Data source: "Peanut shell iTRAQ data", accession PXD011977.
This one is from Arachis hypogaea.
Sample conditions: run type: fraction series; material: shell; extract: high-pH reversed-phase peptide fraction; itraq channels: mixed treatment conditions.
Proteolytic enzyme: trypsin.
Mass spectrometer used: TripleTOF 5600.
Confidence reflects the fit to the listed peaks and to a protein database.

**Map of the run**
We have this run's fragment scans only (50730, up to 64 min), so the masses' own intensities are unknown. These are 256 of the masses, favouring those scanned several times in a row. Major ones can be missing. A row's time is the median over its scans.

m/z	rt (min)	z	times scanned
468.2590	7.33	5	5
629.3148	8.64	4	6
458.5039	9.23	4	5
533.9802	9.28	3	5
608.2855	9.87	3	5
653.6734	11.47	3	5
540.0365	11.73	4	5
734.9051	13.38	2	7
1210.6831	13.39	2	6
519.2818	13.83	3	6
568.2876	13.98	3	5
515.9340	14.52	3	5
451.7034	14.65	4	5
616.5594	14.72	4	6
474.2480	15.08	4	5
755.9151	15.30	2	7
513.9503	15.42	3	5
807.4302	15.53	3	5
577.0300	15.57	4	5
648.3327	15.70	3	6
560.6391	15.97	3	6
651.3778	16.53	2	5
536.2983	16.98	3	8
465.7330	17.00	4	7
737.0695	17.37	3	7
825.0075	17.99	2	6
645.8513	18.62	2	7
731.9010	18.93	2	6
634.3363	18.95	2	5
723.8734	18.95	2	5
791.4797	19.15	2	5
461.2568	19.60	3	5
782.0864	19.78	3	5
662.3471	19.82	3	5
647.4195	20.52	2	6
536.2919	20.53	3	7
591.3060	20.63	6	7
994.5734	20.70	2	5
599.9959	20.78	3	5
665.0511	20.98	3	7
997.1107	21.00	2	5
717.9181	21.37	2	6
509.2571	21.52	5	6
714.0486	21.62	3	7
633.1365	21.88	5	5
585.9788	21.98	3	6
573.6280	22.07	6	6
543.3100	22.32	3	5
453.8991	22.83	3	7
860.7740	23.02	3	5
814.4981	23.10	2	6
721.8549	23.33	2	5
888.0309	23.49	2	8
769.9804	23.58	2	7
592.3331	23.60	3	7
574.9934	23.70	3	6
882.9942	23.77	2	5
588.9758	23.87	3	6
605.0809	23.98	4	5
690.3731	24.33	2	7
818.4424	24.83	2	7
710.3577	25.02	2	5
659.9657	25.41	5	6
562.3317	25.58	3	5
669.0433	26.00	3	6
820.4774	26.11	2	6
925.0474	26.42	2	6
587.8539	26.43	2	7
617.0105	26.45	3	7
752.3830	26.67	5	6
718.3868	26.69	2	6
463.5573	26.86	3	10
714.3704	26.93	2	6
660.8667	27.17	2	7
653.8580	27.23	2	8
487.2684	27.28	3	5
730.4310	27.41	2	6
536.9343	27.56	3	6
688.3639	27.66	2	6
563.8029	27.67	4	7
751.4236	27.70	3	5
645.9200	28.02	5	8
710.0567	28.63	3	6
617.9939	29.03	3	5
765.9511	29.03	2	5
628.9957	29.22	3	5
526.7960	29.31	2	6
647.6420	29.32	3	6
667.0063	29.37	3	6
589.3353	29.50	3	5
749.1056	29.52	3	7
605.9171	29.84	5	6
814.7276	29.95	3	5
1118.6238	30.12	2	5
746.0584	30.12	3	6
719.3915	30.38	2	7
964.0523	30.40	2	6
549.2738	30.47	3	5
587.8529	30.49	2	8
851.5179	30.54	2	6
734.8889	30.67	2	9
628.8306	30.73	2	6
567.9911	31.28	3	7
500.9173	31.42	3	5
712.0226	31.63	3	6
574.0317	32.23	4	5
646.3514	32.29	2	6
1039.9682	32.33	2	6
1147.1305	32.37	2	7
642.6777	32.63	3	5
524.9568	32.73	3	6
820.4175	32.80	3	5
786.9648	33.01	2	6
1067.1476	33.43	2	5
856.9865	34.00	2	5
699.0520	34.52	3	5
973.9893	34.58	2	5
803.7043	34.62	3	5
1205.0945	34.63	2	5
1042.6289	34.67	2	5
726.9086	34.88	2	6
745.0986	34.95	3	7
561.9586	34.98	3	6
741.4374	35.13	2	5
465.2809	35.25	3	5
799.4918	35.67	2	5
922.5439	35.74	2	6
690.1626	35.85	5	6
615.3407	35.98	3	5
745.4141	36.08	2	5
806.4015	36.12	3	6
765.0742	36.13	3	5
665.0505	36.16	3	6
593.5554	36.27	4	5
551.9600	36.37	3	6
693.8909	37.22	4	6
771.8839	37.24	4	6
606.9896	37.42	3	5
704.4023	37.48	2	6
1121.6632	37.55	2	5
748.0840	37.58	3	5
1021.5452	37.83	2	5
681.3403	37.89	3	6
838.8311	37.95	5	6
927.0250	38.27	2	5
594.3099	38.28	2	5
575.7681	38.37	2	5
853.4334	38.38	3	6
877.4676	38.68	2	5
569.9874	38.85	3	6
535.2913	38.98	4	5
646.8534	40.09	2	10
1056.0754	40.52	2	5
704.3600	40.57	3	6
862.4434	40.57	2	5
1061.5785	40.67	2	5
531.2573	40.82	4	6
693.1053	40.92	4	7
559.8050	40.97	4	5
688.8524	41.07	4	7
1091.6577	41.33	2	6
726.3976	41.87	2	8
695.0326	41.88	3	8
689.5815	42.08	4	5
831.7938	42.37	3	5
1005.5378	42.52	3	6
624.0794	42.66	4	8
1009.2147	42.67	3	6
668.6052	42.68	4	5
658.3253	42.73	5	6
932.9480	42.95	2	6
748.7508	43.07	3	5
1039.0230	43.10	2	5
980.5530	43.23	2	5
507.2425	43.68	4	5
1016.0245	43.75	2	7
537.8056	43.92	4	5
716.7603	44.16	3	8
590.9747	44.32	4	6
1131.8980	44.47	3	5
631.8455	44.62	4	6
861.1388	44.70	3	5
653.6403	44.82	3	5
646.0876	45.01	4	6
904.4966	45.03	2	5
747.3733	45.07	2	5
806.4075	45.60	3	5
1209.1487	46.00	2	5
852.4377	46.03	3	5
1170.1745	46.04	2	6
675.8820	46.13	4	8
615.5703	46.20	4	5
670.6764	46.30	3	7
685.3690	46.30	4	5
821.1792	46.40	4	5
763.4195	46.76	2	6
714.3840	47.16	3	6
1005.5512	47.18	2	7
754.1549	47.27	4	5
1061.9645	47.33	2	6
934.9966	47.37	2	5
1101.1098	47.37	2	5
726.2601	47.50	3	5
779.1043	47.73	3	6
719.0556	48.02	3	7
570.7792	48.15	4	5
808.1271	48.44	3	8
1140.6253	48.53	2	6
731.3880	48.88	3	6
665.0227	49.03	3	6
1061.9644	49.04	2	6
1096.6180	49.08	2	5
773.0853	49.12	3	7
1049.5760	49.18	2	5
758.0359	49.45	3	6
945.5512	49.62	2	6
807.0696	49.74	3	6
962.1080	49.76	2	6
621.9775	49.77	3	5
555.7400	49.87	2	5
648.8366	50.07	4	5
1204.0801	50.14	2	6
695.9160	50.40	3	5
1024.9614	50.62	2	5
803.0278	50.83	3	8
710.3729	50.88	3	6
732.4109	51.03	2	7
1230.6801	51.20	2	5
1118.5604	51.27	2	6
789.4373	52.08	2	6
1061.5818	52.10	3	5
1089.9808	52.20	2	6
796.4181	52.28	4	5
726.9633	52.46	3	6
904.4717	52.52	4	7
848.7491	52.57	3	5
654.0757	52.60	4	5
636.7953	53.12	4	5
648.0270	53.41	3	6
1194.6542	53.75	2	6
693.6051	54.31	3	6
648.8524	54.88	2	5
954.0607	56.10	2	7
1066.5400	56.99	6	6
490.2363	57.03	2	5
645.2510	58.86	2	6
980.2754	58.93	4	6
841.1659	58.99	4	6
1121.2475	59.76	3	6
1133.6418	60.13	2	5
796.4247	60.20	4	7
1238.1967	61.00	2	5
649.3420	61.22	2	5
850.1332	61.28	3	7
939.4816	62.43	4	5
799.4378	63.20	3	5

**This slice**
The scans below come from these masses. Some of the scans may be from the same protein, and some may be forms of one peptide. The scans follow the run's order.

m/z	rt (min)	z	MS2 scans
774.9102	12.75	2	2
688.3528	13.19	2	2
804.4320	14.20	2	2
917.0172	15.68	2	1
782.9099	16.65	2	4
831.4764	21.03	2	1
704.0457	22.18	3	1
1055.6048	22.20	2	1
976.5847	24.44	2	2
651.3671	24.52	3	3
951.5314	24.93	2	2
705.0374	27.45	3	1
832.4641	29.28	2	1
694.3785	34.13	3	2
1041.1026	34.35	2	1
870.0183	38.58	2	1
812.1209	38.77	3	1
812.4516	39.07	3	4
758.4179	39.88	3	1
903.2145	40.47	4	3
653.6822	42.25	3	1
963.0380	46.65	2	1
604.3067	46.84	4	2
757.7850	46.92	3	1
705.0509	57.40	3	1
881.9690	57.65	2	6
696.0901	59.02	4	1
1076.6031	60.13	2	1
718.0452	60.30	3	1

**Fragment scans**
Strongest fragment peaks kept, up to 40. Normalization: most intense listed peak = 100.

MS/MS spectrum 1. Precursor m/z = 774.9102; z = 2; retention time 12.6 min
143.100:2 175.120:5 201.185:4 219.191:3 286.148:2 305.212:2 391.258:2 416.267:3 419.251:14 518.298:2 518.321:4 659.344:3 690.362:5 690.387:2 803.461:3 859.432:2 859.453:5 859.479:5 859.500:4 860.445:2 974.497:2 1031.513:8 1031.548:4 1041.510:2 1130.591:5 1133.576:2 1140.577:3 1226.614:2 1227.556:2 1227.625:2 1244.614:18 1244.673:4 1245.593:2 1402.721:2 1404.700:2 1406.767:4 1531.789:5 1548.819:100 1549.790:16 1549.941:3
Top hit: [iTRAQ8plex]-NVGDLSGGELQR, 0.99
Fragment matches: 175.120 y_1; 286.148 y_2-NH3; 305.212 tag ion; 391.258 a_1; 416.267 y_3; 419.251 b_1; 518.321 b_2; 659.344 y_6; 690.362 b_4; 803.461 b_5; 859.453 y_8; 974.497 y_9; 1031.513 y_10; 1130.591 y_11; 1133.576 b_9

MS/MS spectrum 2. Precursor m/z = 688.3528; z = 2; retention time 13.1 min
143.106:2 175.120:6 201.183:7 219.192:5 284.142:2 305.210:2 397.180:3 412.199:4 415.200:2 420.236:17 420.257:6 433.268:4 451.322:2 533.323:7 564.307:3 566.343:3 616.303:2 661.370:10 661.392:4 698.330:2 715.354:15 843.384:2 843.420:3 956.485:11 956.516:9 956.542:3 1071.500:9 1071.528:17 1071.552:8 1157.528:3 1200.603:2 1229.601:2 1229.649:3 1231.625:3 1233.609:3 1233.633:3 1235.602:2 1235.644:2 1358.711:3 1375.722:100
Top hit: [iTRAQ8plex]-DIQPWQER, 0.99
Fragment matches: 175.120 y_1; 412.199 int. QPW; 415.200 y_3-NH3; 420.236 b_1; 533.323 b_2; 661.392 b_3; 698.330 y_5-NH3; 715.354 y_5; 843.420 y_6; 956.485 y_7; 1375.722 parent

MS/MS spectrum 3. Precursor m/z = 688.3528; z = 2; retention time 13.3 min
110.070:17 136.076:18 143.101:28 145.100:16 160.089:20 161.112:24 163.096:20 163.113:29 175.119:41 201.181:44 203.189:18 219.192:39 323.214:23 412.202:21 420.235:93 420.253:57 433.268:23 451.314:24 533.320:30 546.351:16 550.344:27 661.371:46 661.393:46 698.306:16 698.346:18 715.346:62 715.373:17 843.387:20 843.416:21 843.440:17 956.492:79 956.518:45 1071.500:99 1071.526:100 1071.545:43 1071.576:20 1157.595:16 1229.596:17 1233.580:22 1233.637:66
The same precursor as scan 2 and at about the same time. Recurring here: that scan's b_1, b_2, b_3, y_1, y_5, y_6 and y_7.
Top hit: [iTRAQ8plex]-DIQPWQER, 0.98
Fragment matches: 175.119 y_1; 420.235 b_1; 533.320 b_2; 661.393 b_3; 715.346 y_5; 843.416 y_6; 956.492 y_7

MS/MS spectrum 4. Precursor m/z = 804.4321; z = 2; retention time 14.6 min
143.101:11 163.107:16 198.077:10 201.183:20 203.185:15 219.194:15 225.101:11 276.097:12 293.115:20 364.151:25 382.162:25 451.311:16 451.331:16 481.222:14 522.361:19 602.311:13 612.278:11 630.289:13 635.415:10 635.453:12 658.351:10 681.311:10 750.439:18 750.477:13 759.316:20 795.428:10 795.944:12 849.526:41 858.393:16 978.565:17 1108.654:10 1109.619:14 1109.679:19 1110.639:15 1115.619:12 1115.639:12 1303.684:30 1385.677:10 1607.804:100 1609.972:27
Top hit: YELSHEVDLAK[iTRAQ8plex], 0.99
Fragment matches: 293.115 b_2; 451.311 y_1; 522.361 y_2; 612.278 b_5-H2O; 630.289 b_5; 750.477 y_4; 759.316 b_6; 795.428 parent-H2O^2; 849.526 y_5; 858.393 b_7; 978.565 y_6; 1115.639 y_7

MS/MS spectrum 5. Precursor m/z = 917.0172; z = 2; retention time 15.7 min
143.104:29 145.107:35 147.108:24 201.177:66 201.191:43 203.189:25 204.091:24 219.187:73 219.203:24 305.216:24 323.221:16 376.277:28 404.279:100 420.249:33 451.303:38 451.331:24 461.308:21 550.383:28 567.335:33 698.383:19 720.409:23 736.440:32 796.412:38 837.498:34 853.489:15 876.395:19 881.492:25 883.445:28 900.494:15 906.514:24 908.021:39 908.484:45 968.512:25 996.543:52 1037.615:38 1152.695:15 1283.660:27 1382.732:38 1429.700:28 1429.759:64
Top hit: [iTRAQ8plex]-VYNDSITGEVK[iTRAQ8plex], 0.99
Fragment matches: 404.279 b_1; 550.383 y_2; 567.335 b_2; 736.440 y_4; 796.412 b_4; 837.498 y_5; 883.445 b_5; 908.021 parent-H2O^2; 908.484 parent-NH3^2; 996.543 b_6; 1037.615 y_7; 1283.660 b_9; 1382.732 b_10; 1429.759 y_10

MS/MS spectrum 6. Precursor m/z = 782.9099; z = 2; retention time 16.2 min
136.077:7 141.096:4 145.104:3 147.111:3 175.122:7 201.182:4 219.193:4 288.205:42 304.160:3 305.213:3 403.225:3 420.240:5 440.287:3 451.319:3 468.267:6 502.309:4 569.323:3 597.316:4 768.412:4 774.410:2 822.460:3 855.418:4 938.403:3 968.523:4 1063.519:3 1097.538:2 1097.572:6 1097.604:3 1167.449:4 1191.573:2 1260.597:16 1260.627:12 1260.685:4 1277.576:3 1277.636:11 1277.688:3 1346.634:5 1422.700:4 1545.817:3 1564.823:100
Top hit: [iTRAQ8plex]-YELSHEVDLR, 0.99
Fragment matches: 136.077 imm Y; 175.122 y_1; 288.205 y_2; 305.213 tag ion; 403.225 y_3; 440.287 a_1; 468.267 b_1; 569.323 a_2; 597.316 b_2; 768.412 y_6; 774.410 parent-NH3^2; 855.418 y_7; 968.523 y_8; 1063.519 b_6; 1097.572 y_9; 1277.636 b_8; 1564.823 parent

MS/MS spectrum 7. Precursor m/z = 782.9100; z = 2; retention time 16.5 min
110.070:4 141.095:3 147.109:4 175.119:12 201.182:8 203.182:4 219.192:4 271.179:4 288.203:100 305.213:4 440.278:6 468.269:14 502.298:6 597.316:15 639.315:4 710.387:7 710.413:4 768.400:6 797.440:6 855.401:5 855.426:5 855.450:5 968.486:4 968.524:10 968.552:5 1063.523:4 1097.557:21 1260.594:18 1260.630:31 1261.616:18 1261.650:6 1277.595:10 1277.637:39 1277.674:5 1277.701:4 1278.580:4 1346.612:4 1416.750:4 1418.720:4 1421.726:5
Same precursor as scan 6 and at about the same time. Recurring here: that scan's b_6, b_8, y_1, y_2, y_6, y_7, y_8 and y_9.
Top hit: [iTRAQ8plex]-YELSHEVDLR, 0.99
Fragment matches: 110.070 imm H; 175.119 y_1; 271.179 y_2-NH3; 288.203 y_2; 305.213 tag ion; 440.278 a_1; 468.269 b_1; 502.298 y_4; 597.316 b_2; 639.315 b_8^2; 710.413 b_3; 768.400 y_6; 797.440 b_4; 855.426 y_7; 968.524 y_8; 1063.523 b_6; 1097.557 y_9; 1277.637 b_8

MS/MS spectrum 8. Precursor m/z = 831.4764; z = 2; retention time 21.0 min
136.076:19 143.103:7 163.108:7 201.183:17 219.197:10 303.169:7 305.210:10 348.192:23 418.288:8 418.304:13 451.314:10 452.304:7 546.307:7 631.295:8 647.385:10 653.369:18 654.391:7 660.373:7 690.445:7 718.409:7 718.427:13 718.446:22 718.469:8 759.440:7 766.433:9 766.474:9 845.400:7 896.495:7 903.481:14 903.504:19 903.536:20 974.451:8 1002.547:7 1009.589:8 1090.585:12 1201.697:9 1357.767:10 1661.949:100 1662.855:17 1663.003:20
Top hit: ALYLAQVHLSDK[iTRAQ8plex], 0.99
Fragment matches: 136.076 imm Y; 348.192 b_3; 451.314 y_1; 653.369 y_3; 660.373 b_6; 759.440 b_7; 766.474 y_4; 896.495 b_8; 903.536 y_5; 1009.589 b_9; 1201.697 y_8; 1661.949 parent

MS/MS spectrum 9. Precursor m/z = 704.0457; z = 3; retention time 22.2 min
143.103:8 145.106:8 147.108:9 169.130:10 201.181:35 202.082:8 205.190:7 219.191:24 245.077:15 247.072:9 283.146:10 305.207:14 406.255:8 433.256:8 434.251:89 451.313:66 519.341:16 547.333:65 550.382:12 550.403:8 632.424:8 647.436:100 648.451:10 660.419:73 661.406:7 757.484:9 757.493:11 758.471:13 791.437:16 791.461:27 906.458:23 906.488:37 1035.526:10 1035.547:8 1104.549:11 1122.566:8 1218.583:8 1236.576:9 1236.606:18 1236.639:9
Top hit: [iTRAQ8plex]-EILMDESNVQPVK[iTRAQ8plex], 0.99
Fragment matches: 202.082 int. SN; 245.077 int. DE; 247.072 int. MD; 406.255 a_1; 434.251 b_1; 451.313 y_1; 519.341 a_2; 547.333 b_2; 550.382 y_2; 632.424 a_3; 647.436 y_3; 660.419 b_3; 757.484 y_4-H2O; 758.471 y_4-NH3; 791.461 b_4; 906.488 b_5; 1035.526 b_6; 1104.549 b_7-H2O; 1122.566 b_7; 1218.583 b_8-H2O; 1236.606 b_8

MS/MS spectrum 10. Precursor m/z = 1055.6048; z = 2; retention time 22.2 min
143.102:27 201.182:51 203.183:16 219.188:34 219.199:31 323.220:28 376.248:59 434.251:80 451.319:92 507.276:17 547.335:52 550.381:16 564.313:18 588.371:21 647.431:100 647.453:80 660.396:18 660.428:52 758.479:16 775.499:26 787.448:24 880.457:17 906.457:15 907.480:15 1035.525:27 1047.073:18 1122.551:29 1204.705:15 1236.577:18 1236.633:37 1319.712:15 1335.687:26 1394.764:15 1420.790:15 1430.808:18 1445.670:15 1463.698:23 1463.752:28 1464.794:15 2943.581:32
Same neutral mass as scan 9, at another charge and at about the same time. Recurring here: that scan's b_2, b_3, b_6, b_7, b_8, y_1, y_2 and y_3.
Top hit: [iTRAQ8plex]-EILMDESNVQPVK[iTRAQ8plex], 0.99
Fragment matches: 434.251 b_1; 451.319 y_1; 547.335 b_2; 550.381 y_2; 647.431 y_3; 660.428 b_3; 758.479 y_4-NH3; 775.499 y_4; 1035.525 b_6; 1047.073 parent-NH3^2; 1122.551 b_7; 1204.705 y_8; 1236.633 b_8; 1319.712 y_9; 1335.687 b_9; 1463.752 b_10

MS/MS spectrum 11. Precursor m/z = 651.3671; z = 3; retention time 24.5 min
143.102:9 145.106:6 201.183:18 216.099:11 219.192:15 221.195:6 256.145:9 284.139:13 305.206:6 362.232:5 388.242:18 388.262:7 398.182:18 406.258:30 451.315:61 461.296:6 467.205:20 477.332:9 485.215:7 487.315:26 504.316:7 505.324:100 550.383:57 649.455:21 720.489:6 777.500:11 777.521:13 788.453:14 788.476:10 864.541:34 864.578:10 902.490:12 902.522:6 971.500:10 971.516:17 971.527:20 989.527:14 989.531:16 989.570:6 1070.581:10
Top hit: [iTRAQ8plex]-TVPWNSVSGAVVK[iTRAQ8plex], 0.99
Fragment matches: 216.099 int. SGA; 256.145 int. PW-CO; 284.139 int. PW; 398.182 int. PWN; 406.258 b_1; 451.315 y_1; 477.332 a_2; 485.215 int. PWNS; 487.315 b_2-H2O; 505.324 b_2; 550.383 y_2; 649.455 y_3; 720.489 y_4; 777.500 y_5; 788.453 b_4; 864.541 y_6; 902.490 b_5; 971.527 b_6-H2O; 989.531 b_6; 1070.581 b_7-H2O

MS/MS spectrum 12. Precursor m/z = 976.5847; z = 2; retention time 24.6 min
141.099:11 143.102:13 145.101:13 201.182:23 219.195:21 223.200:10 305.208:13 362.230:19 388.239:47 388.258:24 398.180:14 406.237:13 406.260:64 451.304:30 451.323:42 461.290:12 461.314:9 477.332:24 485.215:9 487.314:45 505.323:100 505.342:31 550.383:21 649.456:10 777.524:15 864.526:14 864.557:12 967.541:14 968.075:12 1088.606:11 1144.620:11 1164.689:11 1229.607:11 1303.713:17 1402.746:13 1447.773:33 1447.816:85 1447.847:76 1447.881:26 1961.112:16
The same neutral mass as scan 11, at another charge and at about the same time. The peaks in common include that scan's b_1, b_2, y_1, y_2, y_3 and y_6.
Top hit: [iTRAQ8plex]-TVPWNSVSGAVVK[iTRAQ8plex], 0.99
Fragment matches: 398.180 int. PWN; 406.260 b_1; 451.323 y_1; 477.332 a_2; 485.215 int. PWNS; 487.314 b_2-H2O; 505.323 b_2; 550.383 y_2; 649.456 y_3; 777.524 y_5; 864.557 y_6; 968.075 parent-NH3^2; 1088.606 b_7; 1164.689 y_9; 1303.713 b_10; 1402.746 b_11; 1447.816 y_11

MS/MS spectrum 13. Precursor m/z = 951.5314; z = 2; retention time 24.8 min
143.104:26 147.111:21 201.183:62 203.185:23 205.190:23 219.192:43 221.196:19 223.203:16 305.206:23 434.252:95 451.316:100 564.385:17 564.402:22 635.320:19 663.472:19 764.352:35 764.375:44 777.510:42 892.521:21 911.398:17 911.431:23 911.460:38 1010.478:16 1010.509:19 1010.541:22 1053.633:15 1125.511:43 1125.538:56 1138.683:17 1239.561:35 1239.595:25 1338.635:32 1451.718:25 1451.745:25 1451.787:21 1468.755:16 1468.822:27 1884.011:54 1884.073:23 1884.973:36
Top hit: [iTRAQ8plex]-ESNEFVDNVLK[iTRAQ8plex], 0.99
Fragment matches: 434.252 b_1; 451.316 y_1; 564.402 y_2; 635.320 b_3; 663.472 y_3; 764.375 b_4; 777.510 y_4; 911.431 b_5; 1010.509 b_6; 1125.538 b_7; 1138.683 y_7; 1239.595 b_8; 1338.635 b_9; 1451.745 b_10; 1451.787 y_10-NH3; 1468.822 y_10

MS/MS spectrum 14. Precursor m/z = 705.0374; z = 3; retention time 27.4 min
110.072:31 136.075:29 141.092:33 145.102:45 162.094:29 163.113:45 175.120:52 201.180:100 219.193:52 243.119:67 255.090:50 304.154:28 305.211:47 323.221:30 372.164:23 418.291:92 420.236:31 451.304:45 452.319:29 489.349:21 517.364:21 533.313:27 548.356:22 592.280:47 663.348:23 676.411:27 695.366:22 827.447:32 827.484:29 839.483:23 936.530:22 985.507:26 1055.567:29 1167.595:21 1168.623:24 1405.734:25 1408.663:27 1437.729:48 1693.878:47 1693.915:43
Top hit: [iTRAQ8plex]-DGDRVVSGSPYFLGAIR, 0.90
Fragment matches: 136.075 imm Y; 175.120 y_1; 305.211 tag ion; 420.236 b_1; 592.280 b_3; 676.411 y_6; 839.483 y_7; 936.530 y_8; 1167.595 y_11; 1437.729 b_11; 1693.915 y_16

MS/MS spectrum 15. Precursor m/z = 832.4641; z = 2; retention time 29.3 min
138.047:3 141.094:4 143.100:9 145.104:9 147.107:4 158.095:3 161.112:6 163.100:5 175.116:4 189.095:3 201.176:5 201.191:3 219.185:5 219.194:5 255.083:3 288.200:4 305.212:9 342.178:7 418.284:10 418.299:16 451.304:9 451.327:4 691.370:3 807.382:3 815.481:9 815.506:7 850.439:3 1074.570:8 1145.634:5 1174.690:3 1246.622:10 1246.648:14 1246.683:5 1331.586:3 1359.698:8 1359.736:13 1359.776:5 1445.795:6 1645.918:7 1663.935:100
Top hit: [iTRAQ8plex]-ITAGSDVLLMPSR, 0.90
Fragment matches: 158.095 y_1-NH3; 175.116 y_1; 305.212 tag ion; 342.178 y_3-NH3; 418.299 b_1; 815.481 y_7; 1074.570 y_10; 1174.690 b_9; 1246.648 y_12; 1663.935 parent

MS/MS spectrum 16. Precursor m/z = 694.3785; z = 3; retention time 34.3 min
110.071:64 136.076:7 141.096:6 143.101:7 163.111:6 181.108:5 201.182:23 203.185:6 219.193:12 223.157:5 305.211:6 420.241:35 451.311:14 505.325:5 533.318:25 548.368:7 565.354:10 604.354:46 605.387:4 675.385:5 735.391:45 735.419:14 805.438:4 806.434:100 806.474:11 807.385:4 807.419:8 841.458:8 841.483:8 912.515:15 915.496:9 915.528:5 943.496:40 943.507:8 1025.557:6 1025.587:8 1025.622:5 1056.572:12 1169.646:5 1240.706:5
Top hit: [iTRAQ8plex]-DIAMAHILAFENK[iTRAQ8plex], 0.99
Fragment matches: 110.071 imm H; 305.211 tag ion; 420.241 b_1; 451.311 y_1; 505.325 a_2; 533.318 b_2; 565.354 y_2; 604.354 b_3; 735.391 b_4; 806.434 b_5; 807.419 b_12-NH3^2; 841.483 y_4; 912.515 y_5; 915.496 a_6; 943.496 b_6; 1025.587 y_6; 1056.572 b_7; 1169.646 b_8; 1240.706 b_9

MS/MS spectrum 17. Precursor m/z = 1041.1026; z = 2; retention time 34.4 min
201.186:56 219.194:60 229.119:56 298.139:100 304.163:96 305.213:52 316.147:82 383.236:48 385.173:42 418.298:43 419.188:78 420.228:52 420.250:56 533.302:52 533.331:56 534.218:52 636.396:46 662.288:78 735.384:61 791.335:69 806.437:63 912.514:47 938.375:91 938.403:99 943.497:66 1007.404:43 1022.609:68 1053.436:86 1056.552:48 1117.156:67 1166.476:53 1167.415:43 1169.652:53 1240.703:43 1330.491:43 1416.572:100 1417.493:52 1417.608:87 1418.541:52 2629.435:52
The same neutral mass as scan 16, at another charge and at about the same time. Recurring here: that scan's b_5, b_6, b_8, b_9 and y_5.
Top hit: [iTRAQ8plex]-DIAMAHILAFENK[iTRAQ8plex], 0.85
Fragment matches: 305.213 tag ion; 533.331 b_2; 806.437 b_5; 912.514 y_5; 943.497 b_6; 1169.652 b_8; 1240.703 b_9

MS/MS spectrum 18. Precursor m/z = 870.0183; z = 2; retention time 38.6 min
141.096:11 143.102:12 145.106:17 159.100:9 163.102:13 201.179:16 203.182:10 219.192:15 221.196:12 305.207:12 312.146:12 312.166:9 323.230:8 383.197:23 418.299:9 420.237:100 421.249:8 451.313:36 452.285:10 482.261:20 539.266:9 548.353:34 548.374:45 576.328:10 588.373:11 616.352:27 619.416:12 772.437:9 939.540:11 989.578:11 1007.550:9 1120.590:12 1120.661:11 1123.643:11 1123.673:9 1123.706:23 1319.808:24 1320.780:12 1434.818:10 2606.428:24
Top hit: [iTRAQ8plex]-DPVPFFLAPK[iTRAQ8plex], 0.99
Fragment matches: 420.237 b_1; 451.313 y_1; 548.374 y_2; 588.373 a_3; 616.352 b_3; 619.416 y_3; 1007.550 b_6; 1123.673 y_7; 1319.808 y_9

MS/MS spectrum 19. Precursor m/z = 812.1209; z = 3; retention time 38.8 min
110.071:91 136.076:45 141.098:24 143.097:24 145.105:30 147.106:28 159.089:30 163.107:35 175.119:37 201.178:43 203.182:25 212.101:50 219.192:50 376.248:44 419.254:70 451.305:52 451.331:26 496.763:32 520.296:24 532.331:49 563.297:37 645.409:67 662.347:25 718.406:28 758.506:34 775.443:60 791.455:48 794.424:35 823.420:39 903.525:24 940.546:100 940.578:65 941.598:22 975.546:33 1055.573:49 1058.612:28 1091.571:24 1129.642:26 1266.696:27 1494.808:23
Top hit: [iTRAQ8plex]-NLILQGDAHIDPNVLQLTR, 0.99
Fragment matches: 110.071 imm H; 175.119 y_1; 419.254 b_1; 532.331 b_2; 645.409 b_3; 758.506 b_4; 940.546 y_8; 1055.573 y_9; 1058.612 b_7; 1129.642 b_8; 1266.696 b_9; 1494.808 b_11

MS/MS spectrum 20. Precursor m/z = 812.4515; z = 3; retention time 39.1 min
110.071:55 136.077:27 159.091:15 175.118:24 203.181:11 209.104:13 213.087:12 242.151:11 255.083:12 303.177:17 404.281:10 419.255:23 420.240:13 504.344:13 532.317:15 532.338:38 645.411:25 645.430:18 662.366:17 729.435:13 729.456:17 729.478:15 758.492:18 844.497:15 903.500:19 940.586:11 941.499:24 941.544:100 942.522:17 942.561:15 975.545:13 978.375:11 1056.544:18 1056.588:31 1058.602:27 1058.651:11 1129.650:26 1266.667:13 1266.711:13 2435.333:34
Against scan 19, this peptide measures about 0.99 Da heavier. The peaks in common include that scan's b_1, b_2, b_7, b_8, b_9 and y_1. Shifted by that mass: scan 19's y_8 to 941.544, y_9 to 1056.588.
Top hit: [iTRAQ8plex]-NLILQGDAHIDPN[Deamidated]VLQLTR, 0.98
Fragment matches: 110.071 imm H; 175.118 y_1; 209.104 int. AH; 213.087 int. DP; 242.151 int. LQ; 419.255 b_1; 504.344 a_2; 532.338 b_2; 645.430 b_3; 729.456 y_6; 844.497 y_7; 903.500 b_14^2; 941.544 y_8; 1056.588 y_9; 1058.602 b_7; 1129.650 b_8; 1266.711 b_9

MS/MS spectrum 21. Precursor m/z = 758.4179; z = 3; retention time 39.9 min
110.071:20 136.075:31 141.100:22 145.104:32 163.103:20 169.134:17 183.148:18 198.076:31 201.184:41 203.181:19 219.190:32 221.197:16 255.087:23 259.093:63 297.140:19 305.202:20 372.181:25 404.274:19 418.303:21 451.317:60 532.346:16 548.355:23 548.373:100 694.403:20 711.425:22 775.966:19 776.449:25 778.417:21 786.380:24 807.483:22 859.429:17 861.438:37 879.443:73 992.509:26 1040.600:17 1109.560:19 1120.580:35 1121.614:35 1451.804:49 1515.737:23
Top hit: [iTRAQ8plex]-INMDTIQIESLYPK[iTRAQ8plex], 0.99
Fragment matches: 136.075 imm Y; 418.303 b_1; 451.317 y_1; 532.346 b_2; 548.373 y_2; 694.403 y_3-NH3; 711.425 y_3; 778.417 b_4; 807.483 y_4-NH3; 861.438 b_5-H2O; 879.443 b_5; 1040.600 y_6; 1120.580 b_7

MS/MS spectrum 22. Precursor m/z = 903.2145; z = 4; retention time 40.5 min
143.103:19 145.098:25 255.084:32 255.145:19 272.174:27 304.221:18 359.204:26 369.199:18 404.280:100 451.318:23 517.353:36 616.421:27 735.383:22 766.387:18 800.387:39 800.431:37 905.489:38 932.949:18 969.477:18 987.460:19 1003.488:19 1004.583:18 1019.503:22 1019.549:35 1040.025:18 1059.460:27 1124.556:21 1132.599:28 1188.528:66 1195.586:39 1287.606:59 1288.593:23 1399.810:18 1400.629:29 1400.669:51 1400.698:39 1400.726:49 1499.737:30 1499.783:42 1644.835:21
Top hit: [iTRAQ8plex]-SAEYMTHAPLGSLNSVGGVATEINAVNYVSPR as its M+1 isotope, 0.50 or [iTRAQ8plex]-SAEYMTHAPLGSLN[Deamidated]SVGGVATEINAVNYVSPR, 0.30
The extra dalton could be deamidation or an isotope peak.
Fragment matches, assuming the first: 255.145 y_2-NH3; 272.174 y_2; 359.204 y_3; 735.383 y_6; 766.387 b_12-H2O^2; 905.489 y_8; 969.477 b_6-H2O; 987.460 b_6; 1019.549 y_9; 1124.556 b_7; 1132.599 y_10; 1195.586 b_8; 1644.835 b_13-H2O

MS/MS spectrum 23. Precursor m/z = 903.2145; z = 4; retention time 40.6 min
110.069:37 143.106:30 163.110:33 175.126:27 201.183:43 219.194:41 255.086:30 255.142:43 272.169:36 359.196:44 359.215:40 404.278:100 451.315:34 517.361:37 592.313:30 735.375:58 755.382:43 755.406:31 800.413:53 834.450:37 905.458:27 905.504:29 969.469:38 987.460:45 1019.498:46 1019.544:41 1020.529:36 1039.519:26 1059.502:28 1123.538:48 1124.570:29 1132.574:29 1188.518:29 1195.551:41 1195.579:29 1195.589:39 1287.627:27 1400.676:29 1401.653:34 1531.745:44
Top hit: [iTRAQ8plex]-SAEYMTHAPLGSLN[Deamidated]SVGGVATEINAVNYVSPR, 0.55 or [iTRAQ8plex]-SAEYMTHAPLGSLNSVGGVATEINAVNYVSPR as its M+1 isotope, 0.30
The extra dalton could be deamidation or an isotope peak.
Fragment matches, assuming the first: 110.069 imm H; 255.142 y_2-NH3; 272.169 y_2; 592.313 b_3; 735.375 y_6; 755.382 b_4; 834.450 y_7; 969.469 b_6-H2O; 987.460 b_6; 1019.544 y_9; 1039.519 b_18^2; 1124.570 b_20^2; 1195.579 b_8; 1287.627 b_23-NH3^2; 1531.745 b_12-H2O

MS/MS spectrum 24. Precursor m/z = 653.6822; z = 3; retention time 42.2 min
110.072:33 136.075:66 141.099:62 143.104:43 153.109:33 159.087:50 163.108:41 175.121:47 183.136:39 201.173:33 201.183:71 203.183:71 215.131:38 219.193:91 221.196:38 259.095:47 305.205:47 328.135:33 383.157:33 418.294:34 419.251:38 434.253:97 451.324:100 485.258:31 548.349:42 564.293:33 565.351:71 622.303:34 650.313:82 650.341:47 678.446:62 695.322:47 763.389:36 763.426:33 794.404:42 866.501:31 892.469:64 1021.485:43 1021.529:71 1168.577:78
Top hit: [iTRAQ8plex]-ESEIEEFIINK[iTRAQ8plex], 0.99
Fragment matches: 434.253 b_1; 451.324 y_1; 548.349 y_2-NH3; 565.351 y_2; 650.341 b_3; 678.446 y_3; 763.426 b_4; 892.469 b_5; 1021.485 b_6; 1168.577 b_7

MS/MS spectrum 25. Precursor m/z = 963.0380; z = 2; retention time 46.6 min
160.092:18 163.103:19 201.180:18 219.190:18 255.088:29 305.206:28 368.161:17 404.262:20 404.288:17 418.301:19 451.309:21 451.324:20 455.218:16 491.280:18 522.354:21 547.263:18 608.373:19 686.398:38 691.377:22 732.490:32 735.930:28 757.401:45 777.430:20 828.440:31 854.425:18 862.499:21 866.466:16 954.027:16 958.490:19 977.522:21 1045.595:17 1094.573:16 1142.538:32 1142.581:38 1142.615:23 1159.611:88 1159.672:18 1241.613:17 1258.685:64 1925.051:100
Top hit: [iTRAQ8plex]-RDDQILNVLVTYTA, 0.60
Fragment matches: 455.218 y_4; 686.398 b_9^2; 691.377 b_3; 735.930 b_10^2; 954.027 parent-H2O^2; 1045.595 b_6; 1142.615 b_7-NH3; 1258.685 b_8

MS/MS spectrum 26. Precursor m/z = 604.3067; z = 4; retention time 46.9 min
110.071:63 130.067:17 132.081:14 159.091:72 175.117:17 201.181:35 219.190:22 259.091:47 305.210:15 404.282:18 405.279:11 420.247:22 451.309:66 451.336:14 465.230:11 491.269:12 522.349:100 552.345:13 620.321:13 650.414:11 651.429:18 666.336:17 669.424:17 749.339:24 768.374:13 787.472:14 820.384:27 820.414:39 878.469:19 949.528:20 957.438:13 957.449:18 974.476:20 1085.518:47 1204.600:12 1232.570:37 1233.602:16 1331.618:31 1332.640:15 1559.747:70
Top hit: [iTRAQ8plex]-DAEEAHQFVLDWFAK[iTRAQ8plex], 0.99
Fragment matches: 110.071 imm H; 159.091 imm W; 259.091 int. EE; 305.210 tag ion; 420.247 b_1; 451.309 y_1; 491.269 b_2; 522.349 y_2; 620.321 b_3; 666.336 b_9^2; 669.424 y_3; 749.339 b_4; 820.384 b_5; 957.449 b_6; 1085.518 b_7; 1232.570 b_8; 1331.618 b_9; 1559.747 b_11

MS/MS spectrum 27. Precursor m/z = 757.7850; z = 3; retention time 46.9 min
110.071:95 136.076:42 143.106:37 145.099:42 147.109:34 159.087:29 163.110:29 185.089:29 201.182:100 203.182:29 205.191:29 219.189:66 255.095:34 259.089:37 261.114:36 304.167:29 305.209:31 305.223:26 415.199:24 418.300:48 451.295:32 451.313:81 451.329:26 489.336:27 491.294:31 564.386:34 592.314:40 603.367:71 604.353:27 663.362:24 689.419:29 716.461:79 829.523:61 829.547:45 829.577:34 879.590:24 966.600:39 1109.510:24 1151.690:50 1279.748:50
Top hit: [iTRAQ8plex]-LANILHANQLTTLLK[iTRAQ8plex], 0.99
Fragment matches: 110.071 imm H; 418.300 b_1; 451.313 y_1; 489.336 b_2; 603.367 b_3; 716.461 b_4; 829.547 b_5; 879.590 y_5; 966.600 b_6; 1151.690 b_8; 1279.748 b_9

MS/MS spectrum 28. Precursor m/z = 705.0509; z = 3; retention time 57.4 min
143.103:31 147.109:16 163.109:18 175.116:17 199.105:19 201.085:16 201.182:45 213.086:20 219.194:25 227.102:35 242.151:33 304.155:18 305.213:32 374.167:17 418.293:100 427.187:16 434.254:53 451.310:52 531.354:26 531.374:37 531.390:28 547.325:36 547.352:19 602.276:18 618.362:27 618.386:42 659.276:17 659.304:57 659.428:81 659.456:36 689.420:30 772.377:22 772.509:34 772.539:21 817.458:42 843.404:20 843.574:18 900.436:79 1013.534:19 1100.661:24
Top hit: [iTRAQ8plex]-IIQLAEQIGALPEEER, 0.99
Fragment matches: 175.116 y_1; 304.155 y_2; 305.213 tag ion; 418.293 b_1; 531.374 b_2; 659.304 y_5; 659.428 b_3; 772.377 y_6; 772.509 b_4; 843.404 y_7; 843.574 b_5; 900.436 y_8; 1013.534 y_9; 1100.661 b_7

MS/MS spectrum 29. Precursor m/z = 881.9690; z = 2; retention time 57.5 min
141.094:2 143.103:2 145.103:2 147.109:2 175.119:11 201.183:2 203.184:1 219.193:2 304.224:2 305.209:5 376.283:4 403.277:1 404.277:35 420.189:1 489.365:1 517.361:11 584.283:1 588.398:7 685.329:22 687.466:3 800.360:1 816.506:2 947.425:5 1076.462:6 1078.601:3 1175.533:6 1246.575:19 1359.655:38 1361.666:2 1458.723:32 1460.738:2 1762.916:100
Top hit: [iTRAQ8plex]-VIAVEFDTFFDR, 0.99
Fragment matches: 175.119 y_1; 376.283 a_1; 404.277 b_1; 420.189 y_3-NH3; 489.365 a_2; 517.361 b_2; 584.283 y_4; 588.398 b_3; 685.329 y_5; 687.466 b_4; 800.360 y_6; 816.506 b_5; 947.425 y_7; 1076.462 y_8; 1078.601 b_7; 1175.533 y_9; 1246.575 y_10; 1359.655 y_11; 1762.916 parent

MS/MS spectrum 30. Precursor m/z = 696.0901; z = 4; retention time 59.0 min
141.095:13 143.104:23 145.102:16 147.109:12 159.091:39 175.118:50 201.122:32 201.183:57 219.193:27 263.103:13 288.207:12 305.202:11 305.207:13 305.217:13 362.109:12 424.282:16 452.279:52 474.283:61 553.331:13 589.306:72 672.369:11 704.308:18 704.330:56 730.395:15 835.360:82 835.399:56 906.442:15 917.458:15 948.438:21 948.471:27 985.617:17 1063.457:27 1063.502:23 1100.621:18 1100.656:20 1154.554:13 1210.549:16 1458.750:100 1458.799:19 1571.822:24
Top hit: [iTRAQ8plex]-FTK[iTRAQ8plex]DENDLFDIMDDWLR, 0.99
Fragment matches: 159.091 imm W; 175.118 y_1; 263.103 int. FD; 288.207 y_2; 424.282 a_1; 452.279 b_1; 474.283 y_3; 553.331 b_2; 589.306 y_4; 672.369 b_6^2; 704.330 y_5; 835.360 y_6; 917.458 b_10^2; 948.471 y_7; 985.617 b_3; 1063.502 y_8; 1100.656 b_4; 1154.554 b_14^2; 1210.549 y_9; 1458.750 b_7; 1571.822 b_8

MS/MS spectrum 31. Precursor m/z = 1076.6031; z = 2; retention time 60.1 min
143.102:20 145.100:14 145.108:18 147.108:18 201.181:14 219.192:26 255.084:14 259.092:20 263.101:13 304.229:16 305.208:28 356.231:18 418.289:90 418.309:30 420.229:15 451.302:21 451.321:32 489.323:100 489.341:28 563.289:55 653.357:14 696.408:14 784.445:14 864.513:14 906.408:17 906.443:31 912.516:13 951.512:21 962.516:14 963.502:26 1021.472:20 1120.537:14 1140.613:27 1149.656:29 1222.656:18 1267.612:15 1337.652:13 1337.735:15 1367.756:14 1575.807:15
Top hit: [iTRAQ8plex]-IAPSVIFVDEVDSMLGR, 0.90
Fragment matches: 489.341 b_2; 906.443 y_8; 1021.472 y_9; 1120.537 y_10; 1267.612 y_11

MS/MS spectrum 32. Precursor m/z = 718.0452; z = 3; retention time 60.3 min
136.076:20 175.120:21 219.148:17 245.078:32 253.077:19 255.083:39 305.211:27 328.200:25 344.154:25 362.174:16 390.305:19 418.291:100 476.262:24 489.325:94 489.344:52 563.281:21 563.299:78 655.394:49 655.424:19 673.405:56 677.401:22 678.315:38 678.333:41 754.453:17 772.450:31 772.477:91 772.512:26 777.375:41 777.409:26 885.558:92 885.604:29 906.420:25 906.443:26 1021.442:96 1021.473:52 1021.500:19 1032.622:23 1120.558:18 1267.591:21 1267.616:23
The same neutral mass as scan 31, at another charge and at about the same time. Recurring here: that scan's y_8, y_9 and y_11.
Top hit: [iTRAQ8plex]-IAPSVIFVDEVDSMLGR, 0.99
Fragment matches: 175.120 y_1; 305.211 tag ion; 328.200 y_3-NH3; 390.305 a_1; 418.291 b_1; 476.262 y_4; 489.325 b_2; 563.299 y_5; 655.394 b_4-H2O; 673.405 b_4; 678.333 y_6; 772.477 b_5; 777.375 y_7; 885.558 b_6; 906.443 y_8; 1021.473 y_9; 1032.622 b_7; 1267.591 y_11

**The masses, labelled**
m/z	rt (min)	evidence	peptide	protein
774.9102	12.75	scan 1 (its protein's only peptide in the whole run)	[iTRAQ8plex]-NVGDLSGGELQR	ABC transporter E family member (A0A444WV33) (rests on one peptide)
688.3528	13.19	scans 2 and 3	[iTRAQ8plex]-DIQPWQER	Photosystem II D2 protein (A0A6B9V8M8)
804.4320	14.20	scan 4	YELSHEVDLAK[iTRAQ8plex]	a variant or close relative of Lectin (A0A444XSL0)
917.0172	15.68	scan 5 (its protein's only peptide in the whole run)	[iTRAQ8plex]-VYNDSITGEVK[iTRAQ8plex]	Single-stranded DNA-binding protein (A0A444XKB8) (rests on one peptide)
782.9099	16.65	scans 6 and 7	[iTRAQ8plex]-YELSHEVDLR	Lectin (A0A444XSL0)
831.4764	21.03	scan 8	ALYLAQVHLSDK[iTRAQ8plex]	Lectin (A0A444XSL0)
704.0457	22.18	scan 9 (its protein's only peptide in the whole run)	[iTRAQ8plex]-EILMDESNVQPVK[iTRAQ8plex]	Serine/threonine-protein phosphatase (A0A445CM50) (rests on one peptide)
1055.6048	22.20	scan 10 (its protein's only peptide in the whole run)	[iTRAQ8plex]-EILMDESNVQPVK[iTRAQ8plex]	Serine/threonine-protein phosphatase (A0A445CM50) (rests on one peptide)
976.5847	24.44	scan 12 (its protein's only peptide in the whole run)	[iTRAQ8plex]-TVPWNSVSGAVVK[iTRAQ8plex]	Legume lectin domain-containing protein (A0A445BCS4) (rests on one peptide)
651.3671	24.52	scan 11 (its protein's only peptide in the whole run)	[iTRAQ8plex]-TVPWNSVSGAVVK[iTRAQ8plex]	Legume lectin domain-containing protein (A0A445BCS4) (rests on one peptide)
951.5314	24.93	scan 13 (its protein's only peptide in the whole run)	[iTRAQ8plex]-ESNEFVDNVLK[iTRAQ8plex]	glutamate--tRNA ligase (A0A445BLF5) (rests on one peptide)
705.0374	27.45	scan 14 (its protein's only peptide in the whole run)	[iTRAQ8plex]-DGDRVVSGSPYFLGAIR	Uncharacterized protein (A0A445D4P0) (rests on one peptide)
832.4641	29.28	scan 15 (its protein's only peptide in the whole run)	[iTRAQ8plex]-ITAGSDVLLMPSR	starch synthase (A0A445B339) (rests on one peptide)
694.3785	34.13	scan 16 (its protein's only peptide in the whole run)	[iTRAQ8plex]-DIAMAHILAFENK[iTRAQ8plex]	NAD-dependent epimerase/dehydratase domain-containing protein (A0A445EVS5) (rests on one peptide)
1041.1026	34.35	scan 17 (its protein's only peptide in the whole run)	[iTRAQ8plex]-DIAMAHILAFENK[iTRAQ8plex]	NAD-dependent epimerase/dehydratase domain-containing protein (A0A445EVS5) (rests on one peptide)
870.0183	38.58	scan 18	[iTRAQ8plex]-DPVPFFLAPK[iTRAQ8plex]	pyruvate decarboxylase (A0A445BBS5)
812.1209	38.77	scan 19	[iTRAQ8plex]-NLILQGDAHIDPNVLQLTR	Lectin (A0A444XSL0)
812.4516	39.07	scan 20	[iTRAQ8plex]-NLILQGDAHIDPN[Deamidated]VLQLTR	Lectin (A0A444XSL0)
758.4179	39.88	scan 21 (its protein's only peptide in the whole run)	[iTRAQ8plex]-INMDTIQIESLYPK[iTRAQ8plex]	Homoserine dehydrogenase (A0A444Z2C7) (rests on one peptide)
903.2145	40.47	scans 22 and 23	[iTRAQ8plex]-SAEYMTHAPLGSLN[Deamidated]SVGGVATEINAVNYVSPR (uncertain)	Photosystem II D2 protein (A0A6B9V8M8)
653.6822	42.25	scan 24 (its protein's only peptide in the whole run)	[iTRAQ8plex]-ESEIEEFIINK[iTRAQ8plex]	Tudor domain-containing protein (A0A444ZD98) (rests on one peptide)
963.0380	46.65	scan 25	[iTRAQ8plex]-RDDQILNVLVTYTA (uncertain)	Lectin (A0A444XSL0), if the peptide is right
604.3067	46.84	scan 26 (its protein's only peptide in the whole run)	[iTRAQ8plex]-DAEEAHQFVLDWFAK[iTRAQ8plex]	Dienelactone hydrolase domain-containing protein (A0A445AXA6) (rests on one peptide)
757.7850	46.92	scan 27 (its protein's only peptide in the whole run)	[iTRAQ8plex]-LANILHANQLTTLLK[iTRAQ8plex]	Short-chain dehydrogenase TIC 32 (A0A445BG39) (rests on one peptide)
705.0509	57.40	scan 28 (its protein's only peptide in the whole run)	[iTRAQ8plex]-IIQLAEQIGALPEEER	Large ribosomal subunit protein bL12 C-terminal domain-containing protein (A0A444WP76) (rests on one peptide)
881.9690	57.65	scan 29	[iTRAQ8plex]-VIAVEFDTFFDR	a variant or close relative of Lectin (A0A444XSL0)
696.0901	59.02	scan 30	[iTRAQ8plex]-FTK[iTRAQ8plex]DENDLFDIMDDWLR	Photosystem II D2 protein (A0A6B9V8M8)
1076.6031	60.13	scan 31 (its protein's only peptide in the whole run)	[iTRAQ8plex]-IAPSVIFVDEVDSMLGR	AAA+ ATPase domain-containing protein (A0A445C241) (rests on one peptide)
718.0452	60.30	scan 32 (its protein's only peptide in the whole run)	[iTRAQ8plex]-IAPSVIFVDEVDSMLGR	AAA+ ATPase domain-containing protein (A0A445C241) (rests on one peptide)

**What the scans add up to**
- Scans 2, 3, 23 and 30: 3 peptides of Photosystem II D2 protein (DS421_19g655850, A0A6B9V8M8). These scans cover residues 8-24, 596-603 and 605-636 of its 686 residues. Scan 22 may belong here too.
- Scans 4, 6, 7, 8, 19, 20 and 29: 5 peptides of Lectin (Ahy_B09g098987, A0A444XSL0) or of its close relatives. Scan 25 may belong here too.